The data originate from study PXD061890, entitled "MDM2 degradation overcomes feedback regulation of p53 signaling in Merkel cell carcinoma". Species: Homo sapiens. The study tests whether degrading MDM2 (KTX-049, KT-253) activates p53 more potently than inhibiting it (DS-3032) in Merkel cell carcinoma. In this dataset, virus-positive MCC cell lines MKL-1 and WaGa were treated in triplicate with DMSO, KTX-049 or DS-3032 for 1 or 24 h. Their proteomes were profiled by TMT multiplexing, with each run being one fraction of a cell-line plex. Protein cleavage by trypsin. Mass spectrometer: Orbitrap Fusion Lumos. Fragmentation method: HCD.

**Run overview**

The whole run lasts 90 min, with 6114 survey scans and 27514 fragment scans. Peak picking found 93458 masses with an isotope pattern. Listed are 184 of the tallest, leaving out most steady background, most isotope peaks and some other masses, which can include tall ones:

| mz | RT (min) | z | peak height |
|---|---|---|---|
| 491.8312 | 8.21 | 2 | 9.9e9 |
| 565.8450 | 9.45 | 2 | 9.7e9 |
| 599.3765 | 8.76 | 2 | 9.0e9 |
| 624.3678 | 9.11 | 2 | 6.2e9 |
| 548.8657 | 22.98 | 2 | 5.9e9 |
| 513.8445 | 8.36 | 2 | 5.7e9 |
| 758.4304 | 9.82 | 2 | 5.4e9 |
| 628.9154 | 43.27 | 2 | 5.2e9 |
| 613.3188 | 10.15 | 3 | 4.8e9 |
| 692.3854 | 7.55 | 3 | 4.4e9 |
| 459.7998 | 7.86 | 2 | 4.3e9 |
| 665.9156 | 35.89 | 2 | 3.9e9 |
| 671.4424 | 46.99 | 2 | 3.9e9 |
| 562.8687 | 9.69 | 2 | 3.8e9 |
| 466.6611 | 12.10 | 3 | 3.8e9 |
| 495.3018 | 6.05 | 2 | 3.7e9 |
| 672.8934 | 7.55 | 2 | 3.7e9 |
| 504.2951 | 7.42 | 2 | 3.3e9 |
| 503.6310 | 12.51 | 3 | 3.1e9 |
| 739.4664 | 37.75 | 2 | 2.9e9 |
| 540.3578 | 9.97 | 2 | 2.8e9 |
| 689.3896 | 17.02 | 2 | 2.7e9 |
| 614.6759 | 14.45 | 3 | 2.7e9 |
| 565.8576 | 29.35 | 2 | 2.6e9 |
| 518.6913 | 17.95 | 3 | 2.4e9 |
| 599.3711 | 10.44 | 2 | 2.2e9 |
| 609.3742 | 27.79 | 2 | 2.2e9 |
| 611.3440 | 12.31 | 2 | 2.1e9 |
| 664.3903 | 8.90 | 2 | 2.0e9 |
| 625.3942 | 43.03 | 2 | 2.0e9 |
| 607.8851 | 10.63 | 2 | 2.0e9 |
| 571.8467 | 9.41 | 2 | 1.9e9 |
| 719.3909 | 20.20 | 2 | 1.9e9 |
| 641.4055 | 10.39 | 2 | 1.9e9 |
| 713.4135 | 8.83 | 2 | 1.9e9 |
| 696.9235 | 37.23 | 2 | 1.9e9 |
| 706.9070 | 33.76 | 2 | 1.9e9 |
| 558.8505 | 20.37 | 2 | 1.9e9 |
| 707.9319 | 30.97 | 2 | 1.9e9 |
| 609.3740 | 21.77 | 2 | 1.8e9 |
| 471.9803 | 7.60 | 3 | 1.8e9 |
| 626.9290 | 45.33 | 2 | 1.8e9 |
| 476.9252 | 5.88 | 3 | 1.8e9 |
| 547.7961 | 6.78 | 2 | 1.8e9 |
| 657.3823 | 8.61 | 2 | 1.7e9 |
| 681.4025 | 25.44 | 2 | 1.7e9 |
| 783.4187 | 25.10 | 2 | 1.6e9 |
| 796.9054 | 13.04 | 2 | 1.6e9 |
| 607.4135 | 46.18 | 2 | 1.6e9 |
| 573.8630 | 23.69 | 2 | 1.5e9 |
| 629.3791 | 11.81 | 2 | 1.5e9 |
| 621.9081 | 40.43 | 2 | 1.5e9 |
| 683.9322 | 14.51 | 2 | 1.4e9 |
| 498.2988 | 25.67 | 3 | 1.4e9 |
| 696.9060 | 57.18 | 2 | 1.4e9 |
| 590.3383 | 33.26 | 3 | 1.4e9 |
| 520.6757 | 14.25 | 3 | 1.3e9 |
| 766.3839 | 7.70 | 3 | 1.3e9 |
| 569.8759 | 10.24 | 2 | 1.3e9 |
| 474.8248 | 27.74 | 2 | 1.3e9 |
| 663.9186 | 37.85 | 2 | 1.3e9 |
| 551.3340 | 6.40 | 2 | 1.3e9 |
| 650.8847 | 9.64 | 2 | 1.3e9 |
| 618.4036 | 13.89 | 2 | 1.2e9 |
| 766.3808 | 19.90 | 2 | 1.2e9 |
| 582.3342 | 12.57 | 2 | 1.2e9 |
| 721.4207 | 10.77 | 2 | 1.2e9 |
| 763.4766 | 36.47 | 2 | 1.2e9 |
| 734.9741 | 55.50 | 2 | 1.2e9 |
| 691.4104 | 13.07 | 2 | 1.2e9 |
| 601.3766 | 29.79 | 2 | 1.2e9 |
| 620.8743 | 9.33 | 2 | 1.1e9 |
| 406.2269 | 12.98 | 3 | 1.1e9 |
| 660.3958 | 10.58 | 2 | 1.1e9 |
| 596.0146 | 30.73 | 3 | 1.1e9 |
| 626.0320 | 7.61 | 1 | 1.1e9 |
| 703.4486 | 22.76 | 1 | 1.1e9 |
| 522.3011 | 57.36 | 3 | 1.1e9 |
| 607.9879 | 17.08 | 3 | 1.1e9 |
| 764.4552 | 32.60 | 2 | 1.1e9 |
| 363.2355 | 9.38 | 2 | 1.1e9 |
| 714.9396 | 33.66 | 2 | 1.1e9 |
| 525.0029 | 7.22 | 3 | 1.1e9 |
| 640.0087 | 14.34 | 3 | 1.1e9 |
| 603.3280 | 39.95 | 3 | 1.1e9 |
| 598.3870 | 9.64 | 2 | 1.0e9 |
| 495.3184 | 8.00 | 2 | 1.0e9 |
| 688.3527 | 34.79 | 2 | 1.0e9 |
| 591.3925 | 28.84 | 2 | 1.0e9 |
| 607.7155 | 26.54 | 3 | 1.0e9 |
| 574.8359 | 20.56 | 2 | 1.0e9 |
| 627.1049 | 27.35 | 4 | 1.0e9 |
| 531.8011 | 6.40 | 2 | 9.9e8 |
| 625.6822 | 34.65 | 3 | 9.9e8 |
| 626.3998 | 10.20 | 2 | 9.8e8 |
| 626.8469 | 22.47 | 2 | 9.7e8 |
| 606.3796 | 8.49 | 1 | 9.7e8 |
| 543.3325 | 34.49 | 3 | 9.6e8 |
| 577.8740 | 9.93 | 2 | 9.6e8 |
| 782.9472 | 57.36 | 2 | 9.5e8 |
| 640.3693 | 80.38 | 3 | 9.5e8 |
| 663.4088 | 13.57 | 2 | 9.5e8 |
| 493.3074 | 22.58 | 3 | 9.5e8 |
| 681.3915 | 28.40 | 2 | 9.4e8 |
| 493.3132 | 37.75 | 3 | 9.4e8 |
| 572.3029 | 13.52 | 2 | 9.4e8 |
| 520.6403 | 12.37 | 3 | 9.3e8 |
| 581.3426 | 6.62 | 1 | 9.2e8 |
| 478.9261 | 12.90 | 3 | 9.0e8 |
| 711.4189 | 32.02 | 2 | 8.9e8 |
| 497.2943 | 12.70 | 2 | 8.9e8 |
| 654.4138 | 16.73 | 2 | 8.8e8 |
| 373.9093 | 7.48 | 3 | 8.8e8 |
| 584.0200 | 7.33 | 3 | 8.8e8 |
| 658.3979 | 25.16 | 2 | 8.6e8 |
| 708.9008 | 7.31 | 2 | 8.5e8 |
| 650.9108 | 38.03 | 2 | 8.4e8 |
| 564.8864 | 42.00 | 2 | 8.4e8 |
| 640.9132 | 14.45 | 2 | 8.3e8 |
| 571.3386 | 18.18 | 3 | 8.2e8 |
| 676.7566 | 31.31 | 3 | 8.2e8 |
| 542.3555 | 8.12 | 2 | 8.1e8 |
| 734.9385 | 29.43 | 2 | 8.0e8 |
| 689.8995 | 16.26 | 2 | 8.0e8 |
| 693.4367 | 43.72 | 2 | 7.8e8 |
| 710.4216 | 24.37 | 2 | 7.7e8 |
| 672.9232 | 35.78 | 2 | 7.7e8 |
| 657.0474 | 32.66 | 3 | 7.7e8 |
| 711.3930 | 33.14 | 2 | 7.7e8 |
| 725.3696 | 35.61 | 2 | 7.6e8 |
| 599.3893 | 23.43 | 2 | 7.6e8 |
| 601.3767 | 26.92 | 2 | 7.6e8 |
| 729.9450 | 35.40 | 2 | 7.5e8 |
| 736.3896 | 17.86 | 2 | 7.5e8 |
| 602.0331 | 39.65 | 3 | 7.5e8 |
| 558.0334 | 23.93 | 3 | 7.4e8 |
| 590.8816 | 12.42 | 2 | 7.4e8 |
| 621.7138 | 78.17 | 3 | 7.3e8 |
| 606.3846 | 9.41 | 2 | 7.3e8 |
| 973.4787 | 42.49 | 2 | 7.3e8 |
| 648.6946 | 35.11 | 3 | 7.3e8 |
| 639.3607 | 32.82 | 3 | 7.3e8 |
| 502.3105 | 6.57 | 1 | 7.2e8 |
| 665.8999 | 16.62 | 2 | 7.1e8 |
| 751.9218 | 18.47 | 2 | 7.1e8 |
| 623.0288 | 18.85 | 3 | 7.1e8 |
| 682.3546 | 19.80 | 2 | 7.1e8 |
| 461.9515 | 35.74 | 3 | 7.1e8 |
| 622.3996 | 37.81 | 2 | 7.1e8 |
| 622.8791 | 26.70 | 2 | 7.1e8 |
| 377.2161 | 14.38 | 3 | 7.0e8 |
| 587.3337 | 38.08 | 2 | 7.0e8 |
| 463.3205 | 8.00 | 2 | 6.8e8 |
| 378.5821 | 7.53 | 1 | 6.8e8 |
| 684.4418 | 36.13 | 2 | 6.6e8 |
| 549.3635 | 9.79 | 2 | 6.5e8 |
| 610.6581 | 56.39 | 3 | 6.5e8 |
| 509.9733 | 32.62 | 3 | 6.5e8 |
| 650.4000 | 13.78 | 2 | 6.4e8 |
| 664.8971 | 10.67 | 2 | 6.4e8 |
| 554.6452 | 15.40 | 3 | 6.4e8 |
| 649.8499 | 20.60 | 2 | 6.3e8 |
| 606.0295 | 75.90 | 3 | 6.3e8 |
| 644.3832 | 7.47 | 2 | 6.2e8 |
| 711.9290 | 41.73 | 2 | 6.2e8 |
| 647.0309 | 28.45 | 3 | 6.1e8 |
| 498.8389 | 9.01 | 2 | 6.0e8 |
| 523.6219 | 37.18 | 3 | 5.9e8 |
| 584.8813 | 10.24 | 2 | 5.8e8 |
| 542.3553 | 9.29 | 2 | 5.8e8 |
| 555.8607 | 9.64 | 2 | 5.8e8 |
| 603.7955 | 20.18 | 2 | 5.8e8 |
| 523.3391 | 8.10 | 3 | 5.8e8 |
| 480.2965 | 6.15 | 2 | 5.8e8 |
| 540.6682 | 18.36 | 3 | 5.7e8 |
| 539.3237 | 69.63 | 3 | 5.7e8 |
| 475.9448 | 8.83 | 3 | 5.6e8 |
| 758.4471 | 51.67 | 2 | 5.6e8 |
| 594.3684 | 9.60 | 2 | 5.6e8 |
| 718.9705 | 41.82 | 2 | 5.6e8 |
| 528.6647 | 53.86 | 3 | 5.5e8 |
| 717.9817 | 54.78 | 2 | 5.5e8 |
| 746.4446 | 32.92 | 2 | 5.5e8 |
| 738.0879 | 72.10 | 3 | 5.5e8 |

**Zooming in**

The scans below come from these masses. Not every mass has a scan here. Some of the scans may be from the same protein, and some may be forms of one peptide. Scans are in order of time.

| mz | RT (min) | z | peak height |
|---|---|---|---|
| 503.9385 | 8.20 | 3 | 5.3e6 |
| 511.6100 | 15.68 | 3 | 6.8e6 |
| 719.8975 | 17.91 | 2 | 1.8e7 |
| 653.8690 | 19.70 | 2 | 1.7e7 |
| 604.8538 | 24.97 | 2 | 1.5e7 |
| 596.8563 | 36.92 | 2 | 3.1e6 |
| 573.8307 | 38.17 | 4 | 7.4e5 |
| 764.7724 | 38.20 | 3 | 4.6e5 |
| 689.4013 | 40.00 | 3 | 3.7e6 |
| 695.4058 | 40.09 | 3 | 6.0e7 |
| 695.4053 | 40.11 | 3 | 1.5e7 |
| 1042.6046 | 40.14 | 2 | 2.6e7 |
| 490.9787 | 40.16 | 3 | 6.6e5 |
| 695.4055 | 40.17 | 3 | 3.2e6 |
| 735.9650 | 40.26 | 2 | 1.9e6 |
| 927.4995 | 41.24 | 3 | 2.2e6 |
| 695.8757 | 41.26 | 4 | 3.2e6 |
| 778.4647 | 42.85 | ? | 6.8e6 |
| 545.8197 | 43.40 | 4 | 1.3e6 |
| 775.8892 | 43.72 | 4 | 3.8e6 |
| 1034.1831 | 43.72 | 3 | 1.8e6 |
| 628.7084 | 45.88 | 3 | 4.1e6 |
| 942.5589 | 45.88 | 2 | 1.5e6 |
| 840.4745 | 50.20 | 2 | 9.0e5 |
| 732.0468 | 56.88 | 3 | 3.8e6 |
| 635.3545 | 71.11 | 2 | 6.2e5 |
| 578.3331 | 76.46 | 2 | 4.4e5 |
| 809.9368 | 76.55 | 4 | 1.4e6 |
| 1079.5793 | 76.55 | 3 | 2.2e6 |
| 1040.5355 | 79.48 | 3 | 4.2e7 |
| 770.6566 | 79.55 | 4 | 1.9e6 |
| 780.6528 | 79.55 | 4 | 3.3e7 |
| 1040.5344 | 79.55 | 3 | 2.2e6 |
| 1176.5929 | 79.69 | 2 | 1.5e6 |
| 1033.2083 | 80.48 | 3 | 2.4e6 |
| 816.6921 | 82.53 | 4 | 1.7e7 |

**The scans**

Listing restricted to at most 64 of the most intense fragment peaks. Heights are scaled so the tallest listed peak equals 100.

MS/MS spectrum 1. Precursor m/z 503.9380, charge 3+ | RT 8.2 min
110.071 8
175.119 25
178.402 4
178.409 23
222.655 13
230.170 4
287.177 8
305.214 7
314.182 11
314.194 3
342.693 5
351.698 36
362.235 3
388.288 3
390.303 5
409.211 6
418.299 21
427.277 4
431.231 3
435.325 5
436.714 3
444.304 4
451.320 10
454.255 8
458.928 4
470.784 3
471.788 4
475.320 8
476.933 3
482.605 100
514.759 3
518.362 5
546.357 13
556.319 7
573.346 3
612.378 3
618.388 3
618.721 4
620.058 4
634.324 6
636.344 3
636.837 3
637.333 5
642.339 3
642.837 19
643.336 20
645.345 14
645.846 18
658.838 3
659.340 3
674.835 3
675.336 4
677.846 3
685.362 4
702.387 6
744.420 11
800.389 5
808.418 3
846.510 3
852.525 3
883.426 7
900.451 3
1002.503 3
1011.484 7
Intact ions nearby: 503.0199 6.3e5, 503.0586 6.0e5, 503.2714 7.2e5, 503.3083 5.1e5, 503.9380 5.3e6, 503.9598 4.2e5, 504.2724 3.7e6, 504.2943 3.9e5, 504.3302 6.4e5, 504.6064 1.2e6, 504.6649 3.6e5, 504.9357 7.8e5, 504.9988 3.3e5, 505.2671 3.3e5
Peak assignments: y1 = 175.12, y3 = 444.30, y3++ = 222.66, y4 = 573.35, y4++ = 287.18, y5 = 702.39, y5++ = 351.70, y6++ = 409.21, b1 = 418.30, b2 = 546.36, b4 = 808.42, y2-NH3 = 314.19, y3-NH3 = 427.28, y4-NH3 = 556.32, y5-NH3 = 685.36, y5-H2O++ = 342.69, y6-NH3 = 800.39, y7-CH4SO = 900.45, b4-CH4SO = 744.42, b6-CH4SO = 1002.50, b8-H2O++ = 659.34, a1 = 390.30, a2 = 518.36, prec-CH4SO+++ = 482.61, whole tag = 305.21
Rank 1: (+304.21)-LQM(+15.99)DEELRR
Match probability: 99%
Source protein: Genetic suppressor element 1 (GSE1, Q14687)

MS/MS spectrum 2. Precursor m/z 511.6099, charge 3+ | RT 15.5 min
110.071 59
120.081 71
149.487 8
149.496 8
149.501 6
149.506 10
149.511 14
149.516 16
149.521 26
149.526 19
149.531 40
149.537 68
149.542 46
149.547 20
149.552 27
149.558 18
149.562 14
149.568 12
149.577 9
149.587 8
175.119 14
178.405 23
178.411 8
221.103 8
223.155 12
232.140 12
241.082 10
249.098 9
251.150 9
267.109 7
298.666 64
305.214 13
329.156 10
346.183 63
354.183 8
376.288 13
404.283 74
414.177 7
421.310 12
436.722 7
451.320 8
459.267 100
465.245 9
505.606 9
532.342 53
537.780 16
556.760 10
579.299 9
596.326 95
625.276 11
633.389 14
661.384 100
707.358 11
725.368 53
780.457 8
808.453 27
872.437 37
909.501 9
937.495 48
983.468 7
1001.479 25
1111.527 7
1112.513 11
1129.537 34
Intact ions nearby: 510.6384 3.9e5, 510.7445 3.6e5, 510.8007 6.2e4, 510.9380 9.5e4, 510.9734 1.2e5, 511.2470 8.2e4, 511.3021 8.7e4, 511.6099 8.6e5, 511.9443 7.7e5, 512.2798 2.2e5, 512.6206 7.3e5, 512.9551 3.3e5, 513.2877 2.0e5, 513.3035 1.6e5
Peak assignments: y1 = 175.12, y2 = 232.14, y3 = 346.18, y4 = 459.27, y5 = 596.33, y5++ = 298.67, y6 = 725.37, y7 = 872.44, y7++ = 436.72, y8 = 1001.48, y9 = 1129.54, b1 = 404.28, b2 = 532.34, b3 = 661.38, b4 = 808.45, b5 = 937.50, b6++ = 537.78, y3-NH3 = 329.16, y5-NH3 = 579.30, y6-H2O = 707.36, y6-H2O++ = 354.18, y8-H2O = 983.47, y9-H2O = 1111.53, y9-NH3 = 1112.51, y9-NH3++ = 556.76, a1 = 376.29, a3 = 633.39, a4 = 780.46, a5 = 909.50, prec-H2O+++ = 505.61, int. HI-CO = 223.16, int. EH-H2O = 249.10, int. HI = 251.15, int. EH = 267.11, int. FEH = 414.18, imm H = 110.07, imm F = 120.08, whole tag = 305.21
Rank 1: (+304.21)-VQEFEHINGR
Match probability: 99%
Source protein: Chromodomain-helicase-DNA-binding protein 3 (CHD3, Q12873)

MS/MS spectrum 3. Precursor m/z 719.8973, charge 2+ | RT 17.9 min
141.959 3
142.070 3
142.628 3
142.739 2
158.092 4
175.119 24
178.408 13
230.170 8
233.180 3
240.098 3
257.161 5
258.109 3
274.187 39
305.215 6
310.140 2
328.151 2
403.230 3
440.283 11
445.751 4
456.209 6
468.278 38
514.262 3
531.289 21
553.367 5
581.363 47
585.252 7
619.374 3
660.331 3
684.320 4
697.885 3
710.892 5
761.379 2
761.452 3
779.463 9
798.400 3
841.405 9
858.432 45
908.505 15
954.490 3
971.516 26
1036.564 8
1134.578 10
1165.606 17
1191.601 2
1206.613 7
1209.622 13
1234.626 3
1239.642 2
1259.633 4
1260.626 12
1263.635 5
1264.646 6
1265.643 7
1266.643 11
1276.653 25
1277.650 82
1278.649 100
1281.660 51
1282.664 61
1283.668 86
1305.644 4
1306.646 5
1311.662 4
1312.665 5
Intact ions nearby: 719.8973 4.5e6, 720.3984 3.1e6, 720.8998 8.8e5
Peak assignments: y1 = 175.12, y2 = 274.19, y3 = 403.23, y4 = 531.29, y5 = 660.33, y6 = 761.38, y7 = 858.43, y8 = 971.52, b1 = 468.28, b2 = 581.36, b4 = 779.46, b5 = 908.51, b6 = 1036.56, b7 = 1165.61, y1-NH3 = 158.09, y2-NH3 = 257.16, y4-NH3 = 514.26, y7-NH3 = 841.41, y8-NH3 = 954.49, b4-H2O = 761.45, a1 = 440.28, a2 = 553.37, prec-H2O++ = 710.89, int. PTE-H2O = 310.14, int. PTE = 328.15, int. PTEQ = 456.21, int. PTEQE = 585.25, int. PTEQEV = 684.32, whole tag = 305.22
Rank 1: (+304.21)-YLPTEQEVR
Match probability: 99%
Source protein: FAD-dependent oxidoreductase domain-containing protein 2 (FOXRED2, Q8IWF2)

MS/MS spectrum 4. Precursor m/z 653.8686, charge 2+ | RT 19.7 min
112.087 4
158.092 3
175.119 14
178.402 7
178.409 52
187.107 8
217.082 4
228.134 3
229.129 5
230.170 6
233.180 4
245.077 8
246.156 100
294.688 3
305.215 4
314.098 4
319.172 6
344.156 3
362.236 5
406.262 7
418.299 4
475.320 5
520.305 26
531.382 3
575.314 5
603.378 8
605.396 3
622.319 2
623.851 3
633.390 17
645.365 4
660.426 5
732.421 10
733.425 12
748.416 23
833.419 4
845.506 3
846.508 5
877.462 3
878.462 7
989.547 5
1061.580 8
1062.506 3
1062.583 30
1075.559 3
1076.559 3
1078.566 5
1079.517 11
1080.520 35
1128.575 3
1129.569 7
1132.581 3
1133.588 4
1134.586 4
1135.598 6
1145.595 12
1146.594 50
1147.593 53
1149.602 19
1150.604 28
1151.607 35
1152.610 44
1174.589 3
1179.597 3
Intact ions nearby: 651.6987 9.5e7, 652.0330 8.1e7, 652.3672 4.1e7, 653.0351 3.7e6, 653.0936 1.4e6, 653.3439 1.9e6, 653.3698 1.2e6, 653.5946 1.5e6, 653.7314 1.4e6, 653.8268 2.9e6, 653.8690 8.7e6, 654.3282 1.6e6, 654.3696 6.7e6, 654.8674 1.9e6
Peak assignments: y1 = 175.12, y2 = 246.16, y5 = 575.31, b1 = 362.24, b2 = 475.32, b3 = 603.38, b4 = 732.42, b5 = 845.51, b7 = 1061.58, y1-NH3 = 158.09, y2-NH3 = 229.13, y3-NH3 = 344.16, imm R-NH3 = 112.09, whole tag = 305.22
Rank 1: (+304.21)-GLQELTDAR
Match probability: 99%
Source protein: IQ calmodulin-binding motif-containing protein 1 (IQCB1, Q15051)

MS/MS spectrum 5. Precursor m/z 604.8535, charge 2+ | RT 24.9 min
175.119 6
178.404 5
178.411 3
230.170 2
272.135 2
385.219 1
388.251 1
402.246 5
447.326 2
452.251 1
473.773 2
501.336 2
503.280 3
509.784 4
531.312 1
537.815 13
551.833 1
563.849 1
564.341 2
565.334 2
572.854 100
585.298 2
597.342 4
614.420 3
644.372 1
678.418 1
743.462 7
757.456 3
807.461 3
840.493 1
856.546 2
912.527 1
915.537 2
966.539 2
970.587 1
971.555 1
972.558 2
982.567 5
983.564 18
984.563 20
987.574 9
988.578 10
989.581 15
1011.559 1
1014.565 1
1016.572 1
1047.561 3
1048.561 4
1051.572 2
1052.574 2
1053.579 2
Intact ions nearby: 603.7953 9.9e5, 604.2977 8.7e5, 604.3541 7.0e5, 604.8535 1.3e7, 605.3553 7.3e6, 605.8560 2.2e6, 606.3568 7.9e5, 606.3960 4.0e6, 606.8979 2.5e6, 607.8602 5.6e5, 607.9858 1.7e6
Peak assignments: y1 = 175.12, y3 = 402.25, y5 = 644.37, y6 = 757.46, b1 = 452.25, b2 = 565.33, b3 = 678.42, b4 = 807.46, y2-NH3 = 272.14, y3-NH3 = 385.22, b2-CH4SO = 501.34, b3-CH4SO = 614.42, b4-CH4SO = 743.46, b5-CH4SO = 856.55, b6-CH4SO = 970.59, b6-H2O = 1016.57, prec-CH4SO++ = 572.85
Rank 1: (+304.21)-M(+15.99)LLEINR
Match probability: 90%
Source protein: IQ calmodulin-binding motif-containing protein 1 (IQCB1, Q15051)

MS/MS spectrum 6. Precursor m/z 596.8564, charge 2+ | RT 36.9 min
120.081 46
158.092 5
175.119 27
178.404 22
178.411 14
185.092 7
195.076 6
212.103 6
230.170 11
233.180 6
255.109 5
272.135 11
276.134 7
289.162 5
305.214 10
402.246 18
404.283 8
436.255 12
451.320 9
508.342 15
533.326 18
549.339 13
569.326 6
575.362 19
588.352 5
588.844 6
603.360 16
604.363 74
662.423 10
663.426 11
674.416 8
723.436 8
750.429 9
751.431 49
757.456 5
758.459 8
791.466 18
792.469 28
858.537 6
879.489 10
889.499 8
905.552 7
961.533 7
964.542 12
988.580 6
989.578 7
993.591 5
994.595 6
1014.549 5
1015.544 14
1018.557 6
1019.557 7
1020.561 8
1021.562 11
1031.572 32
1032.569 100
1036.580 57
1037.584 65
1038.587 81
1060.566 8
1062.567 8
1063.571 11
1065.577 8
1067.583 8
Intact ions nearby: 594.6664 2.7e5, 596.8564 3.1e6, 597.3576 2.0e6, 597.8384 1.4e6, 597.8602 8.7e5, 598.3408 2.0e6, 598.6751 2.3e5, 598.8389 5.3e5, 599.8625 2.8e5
Relative to scan 5, the neutral mass is about 15.99 Da lighter. Shared peaks include scan 5's y1, y3 and y6. Shifted by that mass: that scan's b1 to 436.26, b2 to 549.34, b3 to 662.42, b4 to 791.47.
Peak assignments: y1 = 175.12, y2 = 289.16, y3 = 402.25, y6 = 757.46, b1 = 436.26, b2 = 549.34, b3 = 662.42, b4 = 791.47, y1-NH3 = 158.09, y2-NH3 = 272.14, whole tag = 305.21
Rank 1: (+304.21)-MLLEINR
Match probability: 90%
Source protein: IQ calmodulin-binding motif-containing protein 1 (IQCB1, Q15051)

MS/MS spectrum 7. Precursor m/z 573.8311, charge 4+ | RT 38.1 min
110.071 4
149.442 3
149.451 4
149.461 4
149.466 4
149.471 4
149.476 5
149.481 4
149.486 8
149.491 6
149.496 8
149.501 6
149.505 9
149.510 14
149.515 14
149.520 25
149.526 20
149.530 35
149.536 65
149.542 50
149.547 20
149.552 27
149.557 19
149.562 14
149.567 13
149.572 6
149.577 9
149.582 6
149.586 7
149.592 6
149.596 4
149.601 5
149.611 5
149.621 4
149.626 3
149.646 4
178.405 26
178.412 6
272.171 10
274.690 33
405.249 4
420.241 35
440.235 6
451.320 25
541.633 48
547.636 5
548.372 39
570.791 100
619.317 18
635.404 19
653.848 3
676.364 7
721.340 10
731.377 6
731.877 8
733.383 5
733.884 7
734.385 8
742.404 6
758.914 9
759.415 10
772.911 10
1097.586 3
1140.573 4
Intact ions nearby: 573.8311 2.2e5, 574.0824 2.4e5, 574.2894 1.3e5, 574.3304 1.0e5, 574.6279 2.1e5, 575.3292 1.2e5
Peak assignments: y1 = 451.32, y2 = 548.37, y2++ = 274.69, y3 = 635.40, b1 = 420.24, b4 = 742.40, b5++ = 440.24, b8 = 1140.57, b8++ = 570.79, b9++ = 619.32, b12++ = 772.91, int. PPPL = 405.25, imm H = 110.07
Rank 1: (+304.21)-DPPQHFGGPPPLISPK(+304.21)
Match probability: 99%
Source protein: Genetic suppressor element 1 (GSE1, Q14687)

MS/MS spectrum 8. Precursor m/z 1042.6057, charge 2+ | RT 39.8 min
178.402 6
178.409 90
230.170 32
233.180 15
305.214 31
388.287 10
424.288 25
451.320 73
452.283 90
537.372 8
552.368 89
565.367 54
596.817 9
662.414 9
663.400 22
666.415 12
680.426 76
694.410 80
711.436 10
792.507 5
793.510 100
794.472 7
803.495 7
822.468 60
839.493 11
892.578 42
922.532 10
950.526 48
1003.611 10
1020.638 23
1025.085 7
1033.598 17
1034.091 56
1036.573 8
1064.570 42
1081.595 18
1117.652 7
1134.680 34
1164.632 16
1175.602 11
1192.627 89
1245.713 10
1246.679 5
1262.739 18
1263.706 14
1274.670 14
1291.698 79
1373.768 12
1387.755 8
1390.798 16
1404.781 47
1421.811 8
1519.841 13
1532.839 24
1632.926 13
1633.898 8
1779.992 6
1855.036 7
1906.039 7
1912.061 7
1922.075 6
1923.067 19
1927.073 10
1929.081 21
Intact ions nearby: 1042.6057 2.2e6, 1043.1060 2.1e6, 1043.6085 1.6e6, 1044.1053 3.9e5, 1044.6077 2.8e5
Peak assignments: y1 = 451.32, y2 = 552.37, y3 = 680.43, y4 = 793.51, y5 = 892.58, y6 = 1020.64, y7 = 1134.68, y8 = 1262.74, y9 = 1390.80, y10 = 1519.84, y11 = 1632.93, b1 = 452.28, b2 = 565.37, b3 = 694.41, b4 = 822.47, b5 = 950.53, b6 = 1064.57, b7 = 1192.63, b8 = 1291.70, b9 = 1404.78, b10 = 1532.84, b11 = 1633.90, y3-H2O = 662.41, y3-NH3 = 663.40, y6-NH3 = 1003.61, y7-NH3 = 1117.65, y8-NH3 = 1245.71, y9-NH3 = 1373.77, b7-NH3 = 1175.60, b8-NH3 = 1274.67, b9-NH3 = 1387.76, a1 = 424.29, a2 = 537.37, a3 = 666.42, a4 = 794.47, a5 = 922.53, a6 = 1036.57, a7 = 1164.63, a8 = 1263.71, prec-H2O++ = 1033.60, prec-NH3++ = 1034.09, whole tag = 305.21
Rank 1: (+304.21)-FLEQQNQVLQTK(+304.21)
Match probability: 99%
Source protein: Keratin, type II cytoskeletal 1 (KRT1, P04264) (or a close relative)

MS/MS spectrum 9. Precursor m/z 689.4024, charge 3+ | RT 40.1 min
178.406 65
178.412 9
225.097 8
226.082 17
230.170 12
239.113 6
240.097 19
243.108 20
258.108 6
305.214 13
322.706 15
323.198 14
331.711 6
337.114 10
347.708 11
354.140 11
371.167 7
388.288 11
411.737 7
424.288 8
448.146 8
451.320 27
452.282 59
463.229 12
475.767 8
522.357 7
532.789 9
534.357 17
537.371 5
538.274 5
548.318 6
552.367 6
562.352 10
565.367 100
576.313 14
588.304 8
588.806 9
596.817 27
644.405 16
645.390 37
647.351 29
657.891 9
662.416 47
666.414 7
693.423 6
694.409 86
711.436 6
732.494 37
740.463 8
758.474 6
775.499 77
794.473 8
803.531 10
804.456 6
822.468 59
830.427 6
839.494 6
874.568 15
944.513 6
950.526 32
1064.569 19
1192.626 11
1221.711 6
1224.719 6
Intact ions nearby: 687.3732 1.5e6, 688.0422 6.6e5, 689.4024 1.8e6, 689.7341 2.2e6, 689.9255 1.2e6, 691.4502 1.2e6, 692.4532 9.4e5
Relative to scan 8, the neutral mass is about 18.01 Da lighter. Shared peaks include that scan's b1, b2, b3, b4, b5, b6, b7 and y1. Shifted by that mass: scan 8's y2 to 534.36, y3 to 662.42, y4 to 775.50, y5 to 874.57.
Peak assignments: y1 = 451.32, y2 = 534.36, y3 = 662.42, y3++ = 331.71, y4 = 775.50, y5 = 874.57, b1 = 452.28, b2 = 565.37, b3 = 694.41, b4 = 822.47, b5 = 950.53, b6 = 1064.57, b7 = 1192.63, y3-H2O = 644.41, y3-NH3 = 645.39, y3-H2O++ = 322.71, y3-NH3++ = 323.20, y4-NH3 = 758.47, b4-H2O = 804.46, a1 = 424.29, a2 = 537.37, a3 = 666.41, a4 = 794.47, int. EQ-H2O = 240.10, int. QN = 243.11, int. EQ = 258.11, int. QQN = 371.17, whole tag = 305.21
Rank 1: (+304.21)-FLEQQNQVLQT(-18.01)K(+304.21)
Match probability: 90%
Source protein: Keratin, type II cytoskeletal 1 (KRT1, P04264) (or a close relative)

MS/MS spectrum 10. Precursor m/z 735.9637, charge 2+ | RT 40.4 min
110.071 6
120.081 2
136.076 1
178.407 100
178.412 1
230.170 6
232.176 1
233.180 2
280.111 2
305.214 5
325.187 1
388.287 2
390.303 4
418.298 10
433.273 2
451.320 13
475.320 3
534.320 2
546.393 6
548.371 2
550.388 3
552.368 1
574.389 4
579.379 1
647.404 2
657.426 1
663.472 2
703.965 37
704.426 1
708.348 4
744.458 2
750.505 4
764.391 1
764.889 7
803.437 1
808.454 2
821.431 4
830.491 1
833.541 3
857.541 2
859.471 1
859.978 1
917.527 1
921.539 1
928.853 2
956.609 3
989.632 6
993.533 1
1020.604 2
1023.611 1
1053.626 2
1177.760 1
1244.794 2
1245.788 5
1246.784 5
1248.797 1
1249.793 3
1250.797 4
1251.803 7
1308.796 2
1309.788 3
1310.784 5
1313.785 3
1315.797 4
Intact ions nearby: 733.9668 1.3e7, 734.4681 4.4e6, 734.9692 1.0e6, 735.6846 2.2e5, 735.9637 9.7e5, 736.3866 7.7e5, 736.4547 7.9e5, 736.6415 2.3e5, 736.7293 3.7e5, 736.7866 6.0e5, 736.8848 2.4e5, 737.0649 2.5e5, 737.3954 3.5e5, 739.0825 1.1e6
Peak assignments: y1 = 451.32, y2 = 550.39, y3 = 663.47, y4 = 750.51, y7 = 1053.63, b1 = 418.30, b2 = 475.32, b3 = 574.39, b5 = 808.45, b6 = 921.54, b7 = 1020.60, y5-CH4SO = 833.54, y7-CH4SO = 989.63, b4-CH4SO = 657.43, b5-CH4SO = 744.46, b6-CH4SO = 857.54, b7-CH4SO = 956.61, a1 = 390.30, a3 = 546.39, prec-CH4SO++ = 703.97, whole tag = 305.21
Rank 1: (+304.21)-IGVM(+15.99)SLVK(+304.21)
Match probability: 99%
Source protein: Chromodomain-helicase-DNA-binding protein 3 (CHD3, Q12873)

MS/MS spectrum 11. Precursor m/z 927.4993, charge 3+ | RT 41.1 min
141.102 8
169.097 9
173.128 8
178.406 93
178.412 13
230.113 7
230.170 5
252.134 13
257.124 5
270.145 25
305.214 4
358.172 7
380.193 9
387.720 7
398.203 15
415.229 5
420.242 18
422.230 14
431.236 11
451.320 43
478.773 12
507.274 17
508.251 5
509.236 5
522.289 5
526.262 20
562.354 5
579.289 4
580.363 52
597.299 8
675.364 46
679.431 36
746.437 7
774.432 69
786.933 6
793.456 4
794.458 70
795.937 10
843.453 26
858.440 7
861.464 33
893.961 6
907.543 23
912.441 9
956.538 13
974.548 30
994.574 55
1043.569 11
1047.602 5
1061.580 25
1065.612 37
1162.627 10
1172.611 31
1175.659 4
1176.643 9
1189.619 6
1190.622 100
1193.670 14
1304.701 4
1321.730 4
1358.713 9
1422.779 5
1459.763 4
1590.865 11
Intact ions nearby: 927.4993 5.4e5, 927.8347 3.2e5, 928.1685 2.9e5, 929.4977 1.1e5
Peak assignments: y1 = 451.32, y2 = 580.36, y3 = 679.43, y4 = 794.46, y5 = 907.54, y6 = 994.57, y7 = 1065.61, y8 = 1193.67, y9 = 1321.73, y10 = 1422.78, y12 = 1590.87, y12++ = 795.94, b1 = 420.24, b2 = 507.27, b4 = 675.36, b5 = 774.43, b6 = 861.46, b7 = 974.55, b8 = 1061.58, b9 = 1190.62, b11 = 1358.71, b12 = 1459.76, y2-H2O = 562.35, y7-H2O = 1047.60, y8-H2O = 1175.66, y8-NH3 = 1176.64, y9-NH3 = 1304.70, y12-H2O++ = 786.93, b6-H2O = 843.45, b7-H2O = 956.54, b8-H2O = 1043.57, b9-H2O = 1172.61, a5 = 746.44, a9 = 1162.63, int. PA-CO = 141.10, int. PA = 169.10, int. TQ = 230.11, int. PAT-H2O = 252.13, int. QQ = 257.12, int. PAT = 270.15, int. TQQ = 358.17, int. PATQ = 398.20, int. PATQQ = 526.26, int. PATQQA = 597.30, whole tag = 305.21
Rank 1: (+304.21)-DSPAVSLSEPATQQASLDVEK(+304.21)
Match probability: 99%
Source protein: Genetic suppressor element 1 (GSE1, Q14687)

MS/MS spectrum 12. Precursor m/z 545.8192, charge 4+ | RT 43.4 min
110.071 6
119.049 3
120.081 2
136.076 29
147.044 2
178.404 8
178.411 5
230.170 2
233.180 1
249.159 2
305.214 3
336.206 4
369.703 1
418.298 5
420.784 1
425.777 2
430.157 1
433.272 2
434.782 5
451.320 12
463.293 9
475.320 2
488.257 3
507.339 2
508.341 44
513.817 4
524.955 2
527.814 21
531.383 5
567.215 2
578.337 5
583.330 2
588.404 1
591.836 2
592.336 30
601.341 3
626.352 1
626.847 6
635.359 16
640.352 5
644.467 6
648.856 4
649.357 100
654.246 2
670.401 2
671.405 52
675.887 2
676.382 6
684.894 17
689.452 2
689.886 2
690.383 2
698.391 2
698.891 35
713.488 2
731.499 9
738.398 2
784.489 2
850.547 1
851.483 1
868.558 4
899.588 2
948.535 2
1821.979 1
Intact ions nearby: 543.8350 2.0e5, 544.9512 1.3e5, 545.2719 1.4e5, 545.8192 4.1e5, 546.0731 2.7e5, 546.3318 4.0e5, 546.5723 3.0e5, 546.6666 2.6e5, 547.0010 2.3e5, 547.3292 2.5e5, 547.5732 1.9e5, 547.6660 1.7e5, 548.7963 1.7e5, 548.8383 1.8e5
Peak assignments: y1 = 451.32, y2 = 508.34, y3 = 671.41, y3++ = 336.21, y4 = 784.49, b1 = 418.30, b2 = 531.38, b3 = 644.47, b4 = 731.50, b5 = 868.56, b5++ = 434.78, b6++ = 463.29, b7++ = 527.81, b8++ = 592.34, b9++ = 649.36, b10++ = 698.89, b4-H2O = 713.49, b5-H2O = 850.55, b5-H2O++ = 425.78, b8-H2O++ = 583.33, b9-H2O++ = 640.35, b10-H2O++ = 689.89, b10-NH3++ = 690.38, int. GEEN = 430.16, imm H = 110.07, imm Y = 136.08, whole tag = 305.21
Rank 1: (+304.21)-ILLSHGEENVIYGK(+304.21)
Match probability: 99%
Source protein: Caspase-7 (CASP7, P55210)

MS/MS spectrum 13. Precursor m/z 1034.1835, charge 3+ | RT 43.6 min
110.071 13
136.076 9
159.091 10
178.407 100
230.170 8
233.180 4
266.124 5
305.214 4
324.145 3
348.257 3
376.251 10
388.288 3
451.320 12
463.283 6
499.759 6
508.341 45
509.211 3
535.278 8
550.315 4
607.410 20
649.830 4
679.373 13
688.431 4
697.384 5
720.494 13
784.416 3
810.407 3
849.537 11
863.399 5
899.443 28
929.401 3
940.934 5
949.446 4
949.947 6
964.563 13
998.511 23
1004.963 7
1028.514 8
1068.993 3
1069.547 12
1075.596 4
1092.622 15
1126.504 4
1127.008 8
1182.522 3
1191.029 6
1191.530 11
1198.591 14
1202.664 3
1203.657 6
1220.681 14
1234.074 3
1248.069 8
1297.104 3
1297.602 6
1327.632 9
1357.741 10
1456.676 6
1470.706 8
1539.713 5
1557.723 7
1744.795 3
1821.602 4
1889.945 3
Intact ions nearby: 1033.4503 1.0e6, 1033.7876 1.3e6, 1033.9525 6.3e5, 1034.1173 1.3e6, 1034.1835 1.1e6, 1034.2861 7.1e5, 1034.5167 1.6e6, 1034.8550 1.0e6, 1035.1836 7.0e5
Peak assignments: y1 = 451.32, y2 = 508.34, y3 = 607.41, y4 = 720.49, y5 = 849.54, y6 = 964.56, y7 = 1092.62, y8 = 1220.68, y9 = 1357.74, y9++ = 679.37, b1 = 376.25, b2 = 463.28, b3 = 550.32, b4 = 697.38, b5 = 784.42, b6 = 899.44, b7 = 998.51, b8 = 1069.55, b9 = 1198.59, b10 = 1327.63, b11 = 1456.68, b12 = 1557.72, b14++ = 940.93, b15++ = 1004.96, b16++ = 1068.99, b17++ = 1126.50, b18++ = 1191.03, b20++ = 1297.10, y7-NH3 = 1075.60, y8-H2O = 1202.66, y8-NH3 = 1203.66, b12-H2O = 1539.71, b18-NH3++ = 1182.52, a1 = 348.26, prec-NH3+++ = 1028.51, int. HQ = 266.12, int. WH = 324.15, int. HQQD = 509.21, imm H = 110.07, imm W = 159.09, whole tag = 305.21, b17++ iso1 = 1127.01, b18++ iso1 = 1191.53, b20++ iso1 = 1297.60
Rank 1: (+304.21)-ASSFSDVAEEETWHQQDELVGK(+304.21)
Match probability: 99%
Source protein: Glutamate-rich protein 3 (ERICH3, Q5RHP9)

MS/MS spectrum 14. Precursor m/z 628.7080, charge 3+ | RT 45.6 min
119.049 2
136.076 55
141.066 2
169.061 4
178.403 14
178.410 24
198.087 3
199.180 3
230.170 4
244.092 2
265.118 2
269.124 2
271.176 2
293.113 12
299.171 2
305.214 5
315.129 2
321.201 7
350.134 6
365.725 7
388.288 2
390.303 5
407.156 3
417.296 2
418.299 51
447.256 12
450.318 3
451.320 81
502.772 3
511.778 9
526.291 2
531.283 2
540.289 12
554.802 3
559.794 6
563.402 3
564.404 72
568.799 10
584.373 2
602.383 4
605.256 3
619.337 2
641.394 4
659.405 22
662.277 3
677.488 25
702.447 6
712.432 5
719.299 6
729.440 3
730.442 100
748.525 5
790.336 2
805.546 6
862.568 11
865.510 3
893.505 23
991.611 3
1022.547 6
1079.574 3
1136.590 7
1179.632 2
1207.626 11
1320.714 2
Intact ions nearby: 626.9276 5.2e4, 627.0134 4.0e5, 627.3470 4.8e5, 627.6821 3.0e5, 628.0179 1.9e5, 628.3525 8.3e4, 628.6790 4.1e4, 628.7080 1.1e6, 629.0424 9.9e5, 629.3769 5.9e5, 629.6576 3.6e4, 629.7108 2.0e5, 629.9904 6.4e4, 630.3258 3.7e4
Peak assignments: y1 = 451.32, y2 = 564.40, y3 = 677.49, y4 = 748.53, y5 = 805.55, y6 = 862.57, y7 = 991.61, b1 = 418.30, b3 = 602.38, b4 = 659.41, b5 = 730.44, b6 = 893.51, b7 = 1022.55, b8 = 1079.57, b9 = 1136.59, b10 = 1207.63, b11 = 1320.71, b3-H2O = 584.37, b4-H2O = 641.39, b5-H2O = 712.43, a1 = 390.30, a5 = 702.45, a6 = 865.51, a10 = 1179.63, int. EGG = 244.09, int. YE-CO = 265.12, int. YE = 293.11, int. GGAL = 299.17, int. EGGA = 315.13, int. YEG = 350.13, int. YEGG = 407.16, int. PSGAYE = 605.26, imm Y = 136.08, whole tag = 305.21
Rank 1: (+304.21)-LPSGAYEGGALIK(+304.21)
Match probability: 99%
Source protein: Chromodomain-helicase-DNA-binding protein 3 (CHD3, Q12873)

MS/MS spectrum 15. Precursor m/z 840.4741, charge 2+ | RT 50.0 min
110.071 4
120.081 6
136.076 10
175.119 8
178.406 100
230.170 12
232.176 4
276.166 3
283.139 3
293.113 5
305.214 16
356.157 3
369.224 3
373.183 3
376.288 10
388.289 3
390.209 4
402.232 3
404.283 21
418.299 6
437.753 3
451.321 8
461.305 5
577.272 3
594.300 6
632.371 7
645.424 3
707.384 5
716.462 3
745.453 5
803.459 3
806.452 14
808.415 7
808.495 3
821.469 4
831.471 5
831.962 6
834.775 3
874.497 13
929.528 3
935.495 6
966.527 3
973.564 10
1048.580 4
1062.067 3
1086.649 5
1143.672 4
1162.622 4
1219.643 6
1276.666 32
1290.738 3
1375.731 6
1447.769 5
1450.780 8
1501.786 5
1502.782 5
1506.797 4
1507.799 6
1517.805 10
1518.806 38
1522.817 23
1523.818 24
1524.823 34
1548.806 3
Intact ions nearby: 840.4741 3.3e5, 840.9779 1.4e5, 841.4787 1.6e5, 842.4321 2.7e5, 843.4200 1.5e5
Peak assignments: y1 = 175.12, y2 = 276.17, y3 = 390.21, y5 = 594.30, y6 = 707.38, y7 = 806.45, y8 = 935.50, y9 = 1048.58, y10 = 1162.62, y11 = 1219.64, y12 = 1276.67, b1 = 404.28, b2 = 461.31, b4 = 632.37, b5 = 745.45, b6 = 874.50, b7 = 973.56, b8 = 1086.65, b9 = 1143.67, b10 = 1290.74, y3-NH3 = 373.18, y5-NH3 = 577.27, a1 = 376.29, prec-H2O++ = 831.47, prec-NH3++ = 831.96, imm F = 120.08, whole tag = 305.21
Rank 1: (+304.21)-VGGNIEVLGFNTR
Match probability: 99%
Source protein: Chromodomain-helicase-DNA-binding protein 3 (CHD3, Q12873)

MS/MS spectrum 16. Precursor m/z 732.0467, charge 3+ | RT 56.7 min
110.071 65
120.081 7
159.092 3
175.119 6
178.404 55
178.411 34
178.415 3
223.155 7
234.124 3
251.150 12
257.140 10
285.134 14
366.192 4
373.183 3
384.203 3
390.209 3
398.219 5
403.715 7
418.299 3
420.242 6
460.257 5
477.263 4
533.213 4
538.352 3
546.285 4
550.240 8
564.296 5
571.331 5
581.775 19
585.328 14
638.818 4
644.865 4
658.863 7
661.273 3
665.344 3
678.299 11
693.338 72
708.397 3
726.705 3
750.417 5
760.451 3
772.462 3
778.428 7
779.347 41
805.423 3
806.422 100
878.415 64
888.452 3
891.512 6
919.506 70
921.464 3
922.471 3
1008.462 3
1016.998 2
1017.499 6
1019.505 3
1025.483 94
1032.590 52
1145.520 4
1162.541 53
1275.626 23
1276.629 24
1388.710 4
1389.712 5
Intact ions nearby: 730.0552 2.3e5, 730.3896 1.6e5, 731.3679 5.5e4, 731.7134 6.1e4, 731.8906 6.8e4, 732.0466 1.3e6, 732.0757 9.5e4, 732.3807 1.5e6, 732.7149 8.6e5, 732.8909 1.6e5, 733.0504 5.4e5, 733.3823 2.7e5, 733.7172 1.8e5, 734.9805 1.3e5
Peak assignments: y1 = 175.12, y3 = 390.21, y4 = 550.24, y5 = 678.30, y6 = 779.35, y7 = 878.42, y8 = 1025.48, y9 = 1162.54, y9++ = 581.78, y10 = 1275.63, y11 = 1388.71, b1 = 420.24, b2 = 477.26, b3 = 564.30, b4 = 693.34, b5 = 806.42, b6 = 919.51, b7 = 1032.59, b8++ = 585.33, b9++ = 658.86, b10++ = 708.40, y3-NH3 = 373.18, y4-NH3 = 533.21, y5-NH3 = 661.27, y8-NH3 = 1008.46, y9-NH3 = 1145.52, b3-H2O = 546.29, a4 = 665.34, a5 = 778.43, a6 = 891.51, int. LH-CO = 223.16, int. LH = 251.15, int. HF-CO = 257.14, int. HF = 285.13, int. HFV = 384.20, int. LHF = 398.22, imm H = 110.07, imm F = 120.08, y10 iso1 = 1276.63, y11 iso1 = 1389.71
Rank 1: (+304.21)-DGSELILHFVTQC(+57.02)NTR
Match probability: 99%
Source protein: Ubiquinone biosynthesis protein COQ9, mitochondrial (COQ9, O75208)

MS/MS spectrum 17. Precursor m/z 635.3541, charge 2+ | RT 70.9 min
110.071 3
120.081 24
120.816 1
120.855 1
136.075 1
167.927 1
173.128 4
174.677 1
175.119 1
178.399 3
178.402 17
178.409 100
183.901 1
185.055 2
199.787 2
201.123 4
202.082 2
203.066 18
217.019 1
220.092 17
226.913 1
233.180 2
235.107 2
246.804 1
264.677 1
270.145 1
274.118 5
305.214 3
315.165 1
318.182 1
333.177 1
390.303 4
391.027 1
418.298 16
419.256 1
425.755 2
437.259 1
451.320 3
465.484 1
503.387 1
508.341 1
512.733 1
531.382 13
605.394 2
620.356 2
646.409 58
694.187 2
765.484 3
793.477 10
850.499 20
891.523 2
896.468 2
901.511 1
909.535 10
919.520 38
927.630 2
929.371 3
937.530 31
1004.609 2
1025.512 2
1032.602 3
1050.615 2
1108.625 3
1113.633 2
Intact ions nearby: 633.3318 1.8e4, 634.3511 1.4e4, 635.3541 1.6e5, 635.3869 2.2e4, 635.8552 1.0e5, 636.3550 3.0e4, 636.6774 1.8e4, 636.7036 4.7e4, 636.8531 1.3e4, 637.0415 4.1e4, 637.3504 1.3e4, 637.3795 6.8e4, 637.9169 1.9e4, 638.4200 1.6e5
Peak assignments: y2 = 220.09, y3 = 333.18, b1 = 418.30, b2 = 531.38, b3 = 646.41, b4 = 793.48, b5 = 850.50, b6 = 937.53, b7 = 1050.62, y2-H2O = 202.08, y2-NH3 = 203.07, y3-H2O = 315.17, b6-H2O = 919.52, b7-H2O = 1032.60, a1 = 390.30, a2 = 503.39, a4 = 765.48, a6 = 909.54, int. SL-CO = 173.13, int. SL = 201.12, imm F = 120.08, whole tag = 305.21
Rank 1: (+304.21)-LLDFGSLSN
Match probability: 99%
Source protein: Small ribosomal subunit protein eS17 (RPS17, P08708)

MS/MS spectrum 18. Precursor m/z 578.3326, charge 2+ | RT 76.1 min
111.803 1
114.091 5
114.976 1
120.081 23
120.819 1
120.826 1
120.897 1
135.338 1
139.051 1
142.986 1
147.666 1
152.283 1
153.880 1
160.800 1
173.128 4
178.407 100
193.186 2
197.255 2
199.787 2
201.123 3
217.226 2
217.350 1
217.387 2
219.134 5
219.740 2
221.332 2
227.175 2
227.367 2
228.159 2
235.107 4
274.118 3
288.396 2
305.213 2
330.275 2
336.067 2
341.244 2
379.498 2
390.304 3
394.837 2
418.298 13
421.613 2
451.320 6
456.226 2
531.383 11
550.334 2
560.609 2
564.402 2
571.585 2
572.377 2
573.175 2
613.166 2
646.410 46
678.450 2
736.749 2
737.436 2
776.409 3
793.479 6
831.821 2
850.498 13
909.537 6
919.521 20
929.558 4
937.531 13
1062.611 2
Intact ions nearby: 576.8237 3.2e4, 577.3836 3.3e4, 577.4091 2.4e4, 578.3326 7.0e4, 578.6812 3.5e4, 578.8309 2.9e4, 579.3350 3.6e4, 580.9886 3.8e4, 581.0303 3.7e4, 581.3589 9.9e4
Relative to scan 17, the neutral mass is about 114.04 Da lighter. Recurring here: that scan's b1, b2, b3, b4, b5 and b6. Moved by the same mass: scan 17's y3 to 219.13 (y2 here).
Peak assignments: y2 = 219.13, b1 = 418.30, b2 = 531.38, b3 = 646.41, b4 = 793.48, b5 = 850.50, b6 = 937.53, y2-H2O = 201.12, b6-H2O = 919.52, a1 = 390.30, a6 = 909.54, imm F = 120.08, whole tag = 305.21
Rank 1: (+304.21)-LLDFGSLS
Match probability: 99%
Source protein: Small ribosomal subunit protein eS17 (RPS17, P08708)

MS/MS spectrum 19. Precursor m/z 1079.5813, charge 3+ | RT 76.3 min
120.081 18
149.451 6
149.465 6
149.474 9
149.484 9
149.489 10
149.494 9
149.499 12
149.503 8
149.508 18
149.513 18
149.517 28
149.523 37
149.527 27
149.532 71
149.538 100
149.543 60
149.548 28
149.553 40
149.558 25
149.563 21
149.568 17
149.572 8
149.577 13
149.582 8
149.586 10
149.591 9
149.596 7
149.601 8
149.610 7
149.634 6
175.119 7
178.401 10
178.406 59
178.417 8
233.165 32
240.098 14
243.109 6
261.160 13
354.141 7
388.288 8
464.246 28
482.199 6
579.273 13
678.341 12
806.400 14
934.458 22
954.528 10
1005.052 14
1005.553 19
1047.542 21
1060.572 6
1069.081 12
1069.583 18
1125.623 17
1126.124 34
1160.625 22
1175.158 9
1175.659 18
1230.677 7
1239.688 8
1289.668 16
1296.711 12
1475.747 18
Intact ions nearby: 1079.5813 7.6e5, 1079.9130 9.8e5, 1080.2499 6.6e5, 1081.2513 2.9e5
Peak assignments: y1 = 175.12, y4 = 464.25, y5 = 579.27, y6 = 678.34, y7 = 806.40, y8 = 934.46, y9 = 1047.54, y10 = 1160.63, y11 = 1289.67, y12 = 1475.75, y13++ = 954.53, y14++ = 1005.05, y15++ = 1069.08, y16++ = 1125.62, y17++ = 1175.16, b2 = 261.16, y15-NH3++ = 1060.57, y18-NH3++ = 1230.68, a2 = 233.17, imm F = 120.08, y14++ iso1 = 1005.55, y15++ iso1 = 1069.58, y16++ iso1 = 1126.12, y17++ iso1 = 1175.66
Rank 1: FLEQQNQVLQTK(+304.21)WELLQQVDTSTR
Match probability: 99%
Source protein: Keratin, type II cytoskeletal 1 (KRT1, P04264) (or a close relative)

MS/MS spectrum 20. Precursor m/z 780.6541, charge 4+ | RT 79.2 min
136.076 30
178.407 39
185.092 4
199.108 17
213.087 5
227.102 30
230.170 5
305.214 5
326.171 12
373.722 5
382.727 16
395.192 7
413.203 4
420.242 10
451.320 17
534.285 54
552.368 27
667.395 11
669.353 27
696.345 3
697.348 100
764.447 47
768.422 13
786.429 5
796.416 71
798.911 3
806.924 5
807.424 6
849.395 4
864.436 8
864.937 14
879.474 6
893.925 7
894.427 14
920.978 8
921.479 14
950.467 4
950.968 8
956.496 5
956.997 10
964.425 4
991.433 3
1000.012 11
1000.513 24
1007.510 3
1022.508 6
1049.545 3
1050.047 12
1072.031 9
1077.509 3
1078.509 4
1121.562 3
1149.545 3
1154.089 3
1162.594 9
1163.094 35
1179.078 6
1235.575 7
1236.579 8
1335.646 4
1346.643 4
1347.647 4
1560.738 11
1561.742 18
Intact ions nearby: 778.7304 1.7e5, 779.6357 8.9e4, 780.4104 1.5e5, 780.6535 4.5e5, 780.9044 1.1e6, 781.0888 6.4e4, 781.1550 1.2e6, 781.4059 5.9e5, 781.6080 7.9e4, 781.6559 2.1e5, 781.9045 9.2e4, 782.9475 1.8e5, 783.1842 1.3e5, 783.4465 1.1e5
Peak assignments: y1 = 451.32, y2 = 552.37, y3 = 667.40, y4 = 764.45, y4++ = 382.73, y5 = 879.47, y11++ = 806.92, y12++ = 864.44, y13++ = 920.98, y14++ = 956.50, y15++ = 1000.01, y16++ = 1049.55, y18++ = 1162.59, b1 = 420.24, b2 = 534.29, b3 = 697.35, b4 = 796.42, b6 = 1022.51, y4-H2O++ = 373.72, y18-NH3++ = 1154.09, a3 = 669.35, a4 = 768.42, int. DP-CO = 185.09, int. PE-CO = 199.11, int. DP = 213.09, int. PE = 227.10, int. VPE = 326.17, int. PEVS = 413.20, imm Y = 136.08, whole tag = 305.21, y11++ iso1 = 807.42, y12++ iso1 = 864.94, y13++ iso1 = 921.48, y14++ iso1 = 957.00, y15++ iso1 = 1000.51
Rank 1: (+304.21)-DNYVPEVSALDQEIIEVDPDTK(+304.21), carrying a sodium ion in place of a proton (+21.982 Da) at an undetermined site
Match probability: 90%
Source protein: Small ribosomal subunit protein eS17 (RPS17, P08708)

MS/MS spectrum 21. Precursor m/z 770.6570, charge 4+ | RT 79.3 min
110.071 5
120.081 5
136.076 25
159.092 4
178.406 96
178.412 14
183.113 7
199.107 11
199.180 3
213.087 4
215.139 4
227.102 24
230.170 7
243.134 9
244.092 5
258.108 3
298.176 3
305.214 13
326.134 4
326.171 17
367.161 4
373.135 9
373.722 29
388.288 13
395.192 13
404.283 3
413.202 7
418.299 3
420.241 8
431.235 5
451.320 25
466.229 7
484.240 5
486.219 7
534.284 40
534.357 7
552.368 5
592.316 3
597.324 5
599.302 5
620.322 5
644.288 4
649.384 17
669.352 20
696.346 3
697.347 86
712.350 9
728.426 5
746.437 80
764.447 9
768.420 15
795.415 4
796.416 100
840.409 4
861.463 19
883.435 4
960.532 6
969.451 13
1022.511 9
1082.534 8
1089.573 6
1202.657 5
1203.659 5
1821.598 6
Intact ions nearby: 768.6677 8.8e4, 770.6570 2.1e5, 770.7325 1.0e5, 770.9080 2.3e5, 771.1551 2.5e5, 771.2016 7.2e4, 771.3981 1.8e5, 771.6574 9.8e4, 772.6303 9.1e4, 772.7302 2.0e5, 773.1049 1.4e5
Peak assignments: -
Rank 1: no peptide assigned

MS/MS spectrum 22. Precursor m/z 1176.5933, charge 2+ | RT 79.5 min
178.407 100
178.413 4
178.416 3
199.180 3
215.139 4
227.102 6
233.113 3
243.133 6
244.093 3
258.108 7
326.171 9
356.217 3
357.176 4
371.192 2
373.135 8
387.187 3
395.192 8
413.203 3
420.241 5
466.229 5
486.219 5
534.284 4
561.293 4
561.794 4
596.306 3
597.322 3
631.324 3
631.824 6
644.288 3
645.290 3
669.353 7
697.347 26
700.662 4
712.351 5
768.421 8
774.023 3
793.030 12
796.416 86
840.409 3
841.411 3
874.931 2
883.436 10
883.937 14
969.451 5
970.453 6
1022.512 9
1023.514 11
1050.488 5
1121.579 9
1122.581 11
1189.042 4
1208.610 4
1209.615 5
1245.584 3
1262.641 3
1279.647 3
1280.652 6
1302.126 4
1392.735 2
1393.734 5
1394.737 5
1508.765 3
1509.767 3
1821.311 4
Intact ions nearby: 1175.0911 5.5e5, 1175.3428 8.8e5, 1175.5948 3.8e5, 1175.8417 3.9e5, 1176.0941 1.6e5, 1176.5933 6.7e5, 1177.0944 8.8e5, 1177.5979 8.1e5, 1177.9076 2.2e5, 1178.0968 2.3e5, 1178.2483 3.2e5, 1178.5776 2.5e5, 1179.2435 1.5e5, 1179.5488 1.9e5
Against scan 20, the neutral mass is about 767.42 Da lighter. Recurring here: that scan's b1, b2, b3, b4 and b6.
Peak assignments: y2 = 233.11, b1 = 420.24, b2 = 534.28, b3 = 697.35, b4 = 796.42, b6 = 1022.51, b7 = 1121.58, b8 = 1208.61, b9 = 1279.65, b10 = 1392.74, a3 = 669.35, a4 = 768.42, int. VPE = 326.17, int. EII = 356.22, int. LDQ = 357.18, int. QEI = 371.19, int. DQE = 373.14, int. EVSA = 387.19, int. PEVS = 413.20, int. LDQE = 486.22, int. PEVSAL = 597.32, b6 iso1 = 1023.51, b7 iso1 = 1122.58
Rank 1: (+304.21)-DNYVPEVSALDQEIIEVD
Match probability: 99%
Source protein: Small ribosomal subunit protein eS17 (RPS17, P08708)

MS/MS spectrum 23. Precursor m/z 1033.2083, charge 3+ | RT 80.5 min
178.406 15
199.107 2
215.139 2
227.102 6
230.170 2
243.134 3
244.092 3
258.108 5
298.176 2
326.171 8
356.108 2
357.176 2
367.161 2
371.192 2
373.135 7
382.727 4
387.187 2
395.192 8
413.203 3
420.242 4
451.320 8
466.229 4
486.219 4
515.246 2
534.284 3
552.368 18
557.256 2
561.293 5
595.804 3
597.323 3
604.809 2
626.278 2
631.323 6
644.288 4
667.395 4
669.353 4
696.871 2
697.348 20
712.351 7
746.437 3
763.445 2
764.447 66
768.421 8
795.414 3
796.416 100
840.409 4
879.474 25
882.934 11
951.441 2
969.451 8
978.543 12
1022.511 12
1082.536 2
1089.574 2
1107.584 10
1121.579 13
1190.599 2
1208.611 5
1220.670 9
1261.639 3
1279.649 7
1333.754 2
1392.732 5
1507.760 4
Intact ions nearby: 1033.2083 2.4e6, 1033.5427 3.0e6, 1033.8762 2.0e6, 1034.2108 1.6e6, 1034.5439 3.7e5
Compared with scan 20, the neutral mass is about 21.98 Da lighter. Recurring here: scan 20's b4, b6, y1, y2, y3, y4, y4++ and y5.
Peak assignments: y1 = 451.32, y2 = 552.37, y3 = 667.40, y4 = 764.45, y4++ = 382.73, y5 = 879.47, y6 = 978.54, y7 = 1107.58, y8 = 1220.67, y9 = 1333.75, b1 = 420.24, b2 = 534.28, b3 = 697.35, b4 = 796.42, b6 = 1022.51, b7 = 1121.58, b8 = 1208.61, b9 = 1279.65, b10 = 1392.73, b11 = 1507.76, y4-H2O = 746.44, y7-H2O = 1089.57, b8-H2O = 1190.60, b9-H2O = 1261.64, a3 = 669.35, a4 = 768.42, int. PE-CO = 199.11, int. EI-CO = 215.14, int. PE = 227.10, int. EI = 243.13, int. DQ = 244.09, int. QE = 258.11, int. VPE = 326.17, int. LDQ = 357.18, int. QEI = 371.19, int. DQE = 373.14, int. EVSA = 387.19, int. PEVS = 413.20, int. LDQE = 486.22, int. PEVSAL = 597.32
Rank 1: (+304.21)-DNYVPEVSALDQEIIEVDPDTK(+304.21)
Match probability: 99%
Source protein: Small ribosomal subunit protein eS17 (RPS17, P08708)

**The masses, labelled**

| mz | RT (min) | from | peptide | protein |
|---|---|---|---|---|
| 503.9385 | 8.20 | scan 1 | (+304.21)-LQM(+15.99)DEELRR | GSE1 |
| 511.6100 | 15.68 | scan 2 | (+304.21)-VQEFEHINGR | CHD3 |
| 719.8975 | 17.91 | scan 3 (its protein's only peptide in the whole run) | (+304.21)-YLPTEQEVR | FOXRED2 (rests on one peptide) |
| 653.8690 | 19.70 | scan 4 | (+304.21)-GLQELTDAR | IQCB1 |
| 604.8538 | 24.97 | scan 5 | (+304.21)-M(+15.99)LLEINR | IQCB1 |
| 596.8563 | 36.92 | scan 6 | (+304.21)-MLLEINR | IQCB1 |
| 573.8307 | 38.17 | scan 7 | (+304.21)-DPPQHFGGPPPLISPK(+304.21) | GSE1 |
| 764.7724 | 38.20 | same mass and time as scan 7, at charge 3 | (+304.21)-DPPQHFGGPPPLISPK(+304.21) | GSE1 |
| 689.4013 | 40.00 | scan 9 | (+304.21)-FLEQQNQVLQT(-18.01)K(+304.21) | KRT1 (or a close relative) |
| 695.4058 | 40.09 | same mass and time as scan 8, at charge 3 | (+304.21)-FLEQQNQVLQTK(+304.21) | KRT1 (or a close relative) |
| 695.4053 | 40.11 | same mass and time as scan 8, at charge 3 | (+304.21)-FLEQQNQVLQTK(+304.21) | KRT1 (or a close relative) |
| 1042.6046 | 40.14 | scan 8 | (+304.21)-FLEQQNQVLQTK(+304.21) | KRT1 (or a close relative) |
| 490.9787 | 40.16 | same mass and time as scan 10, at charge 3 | (+304.21)-IGVM(+15.99)SLVK(+304.21) | CHD3 |
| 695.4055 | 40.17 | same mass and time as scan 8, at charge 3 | (+304.21)-FLEQQNQVLQTK(+304.21) | KRT1 (or a close relative) |
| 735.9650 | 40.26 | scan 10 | (+304.21)-IGVM(+15.99)SLVK(+304.21) | CHD3 |
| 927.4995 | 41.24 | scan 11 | (+304.21)-DSPAVSLSEPATQQASLDVEK(+304.21) | GSE1 |
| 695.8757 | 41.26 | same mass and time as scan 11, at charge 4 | (+304.21)-DSPAVSLSEPATQQASLDVEK(+304.21) | GSE1 |
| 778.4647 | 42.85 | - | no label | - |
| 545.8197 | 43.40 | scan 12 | (+304.21)-ILLSHGEENVIYGK(+304.21) | CASP7 |
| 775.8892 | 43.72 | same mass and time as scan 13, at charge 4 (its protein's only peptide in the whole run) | (+304.21)-ASSFSDVAEEETWHQQDELVGK(+304.21) | ERICH3 (rests on one peptide) |
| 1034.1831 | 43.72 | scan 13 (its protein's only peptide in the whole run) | (+304.21)-ASSFSDVAEEETWHQQDELVGK(+304.21) | ERICH3 (rests on one peptide) |
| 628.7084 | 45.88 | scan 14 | (+304.21)-LPSGAYEGGALIK(+304.21) | CHD3 |
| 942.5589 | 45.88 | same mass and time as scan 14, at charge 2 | (+304.21)-LPSGAYEGGALIK(+304.21) | CHD3 |
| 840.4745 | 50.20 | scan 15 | (+304.21)-VGGNIEVLGFNTR | CHD3 |
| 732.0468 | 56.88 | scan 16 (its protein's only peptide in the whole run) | (+304.21)-DGSELILHFVTQC(+57.02)NTR | COQ9 (rests on one peptide) |
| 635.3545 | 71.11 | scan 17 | (+304.21)-LLDFGSLSN | RPS17 |
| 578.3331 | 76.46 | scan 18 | (+304.21)-LLDFGSLS | RPS17 |
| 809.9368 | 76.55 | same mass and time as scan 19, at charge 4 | FLEQQNQVLQTK(+304.21)WELLQQVDTSTR | KRT1 (or a close relative) |
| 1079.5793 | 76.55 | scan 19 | FLEQQNQVLQTK(+304.21)WELLQQVDTSTR | KRT1 (or a close relative) |
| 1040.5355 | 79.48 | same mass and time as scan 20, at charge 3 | (+304.21)-DNYVPEVSALDQEIIEVDPDTK(+304.21) with a sodium ion in place of a proton (+21.982 Da); the site is not settled | RPS17 |
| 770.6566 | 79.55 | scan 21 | no label | - |
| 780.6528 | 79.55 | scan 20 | (+304.21)-DNYVPEVSALDQEIIEVDPDTK(+304.21) and a sodium ion in place of a proton (+21.982 Da), position not fixed by the fragments | RPS17 |
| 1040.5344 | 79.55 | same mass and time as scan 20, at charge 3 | (+304.21)-DNYVPEVSALDQEIIEVDPDTK(+304.21) plus a sodium ion in place of a proton (+21.982 Da), site not determined | RPS17 |
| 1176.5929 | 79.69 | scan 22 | (+304.21)-DNYVPEVSALDQEIIEVD | RPS17 |
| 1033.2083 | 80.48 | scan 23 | (+304.21)-DNYVPEVSALDQEIIEVDPDTK(+304.21) | RPS17 |
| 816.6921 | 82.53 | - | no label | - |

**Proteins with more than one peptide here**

- Scans 1, 7 and 11: 3 peptides of Genetic suppressor element 1 (GSE1, Q14687). These scans cover residues 331-339, 559-574 and 912-932 of its 1217 residues.
- Scans 2, 10, 14 and 15: 4 peptides of Chromodomain-helicase-DNA-binding protein 3 (CHD3, Q12873). These scans cover residues 1045-1057, 1403-1415, 1492-1499 and 1502-1511 of its 2000 residues.
- Scans 4, 5 and 6: 2 peptides of IQ calmodulin-binding motif-containing protein 1 (IQCB1, Q15051). These scans cover residues 335-341 and 446-454 of its 598 residues.
- Scans 8, 9 and 19: 2 peptides of Keratin, type II cytoskeletal 1 (KRT1, P04264). These scans cover residues 200-223 of its 644 residues. 1 of the peptides could also come from a close relative.
- Scans 17, 18, 20, 22 and 23: 4 peptides of Small ribosomal subunit protein eS17 (RPS17, P08708). These scans cover residues 82-103 and 108-116 of its 135 residues.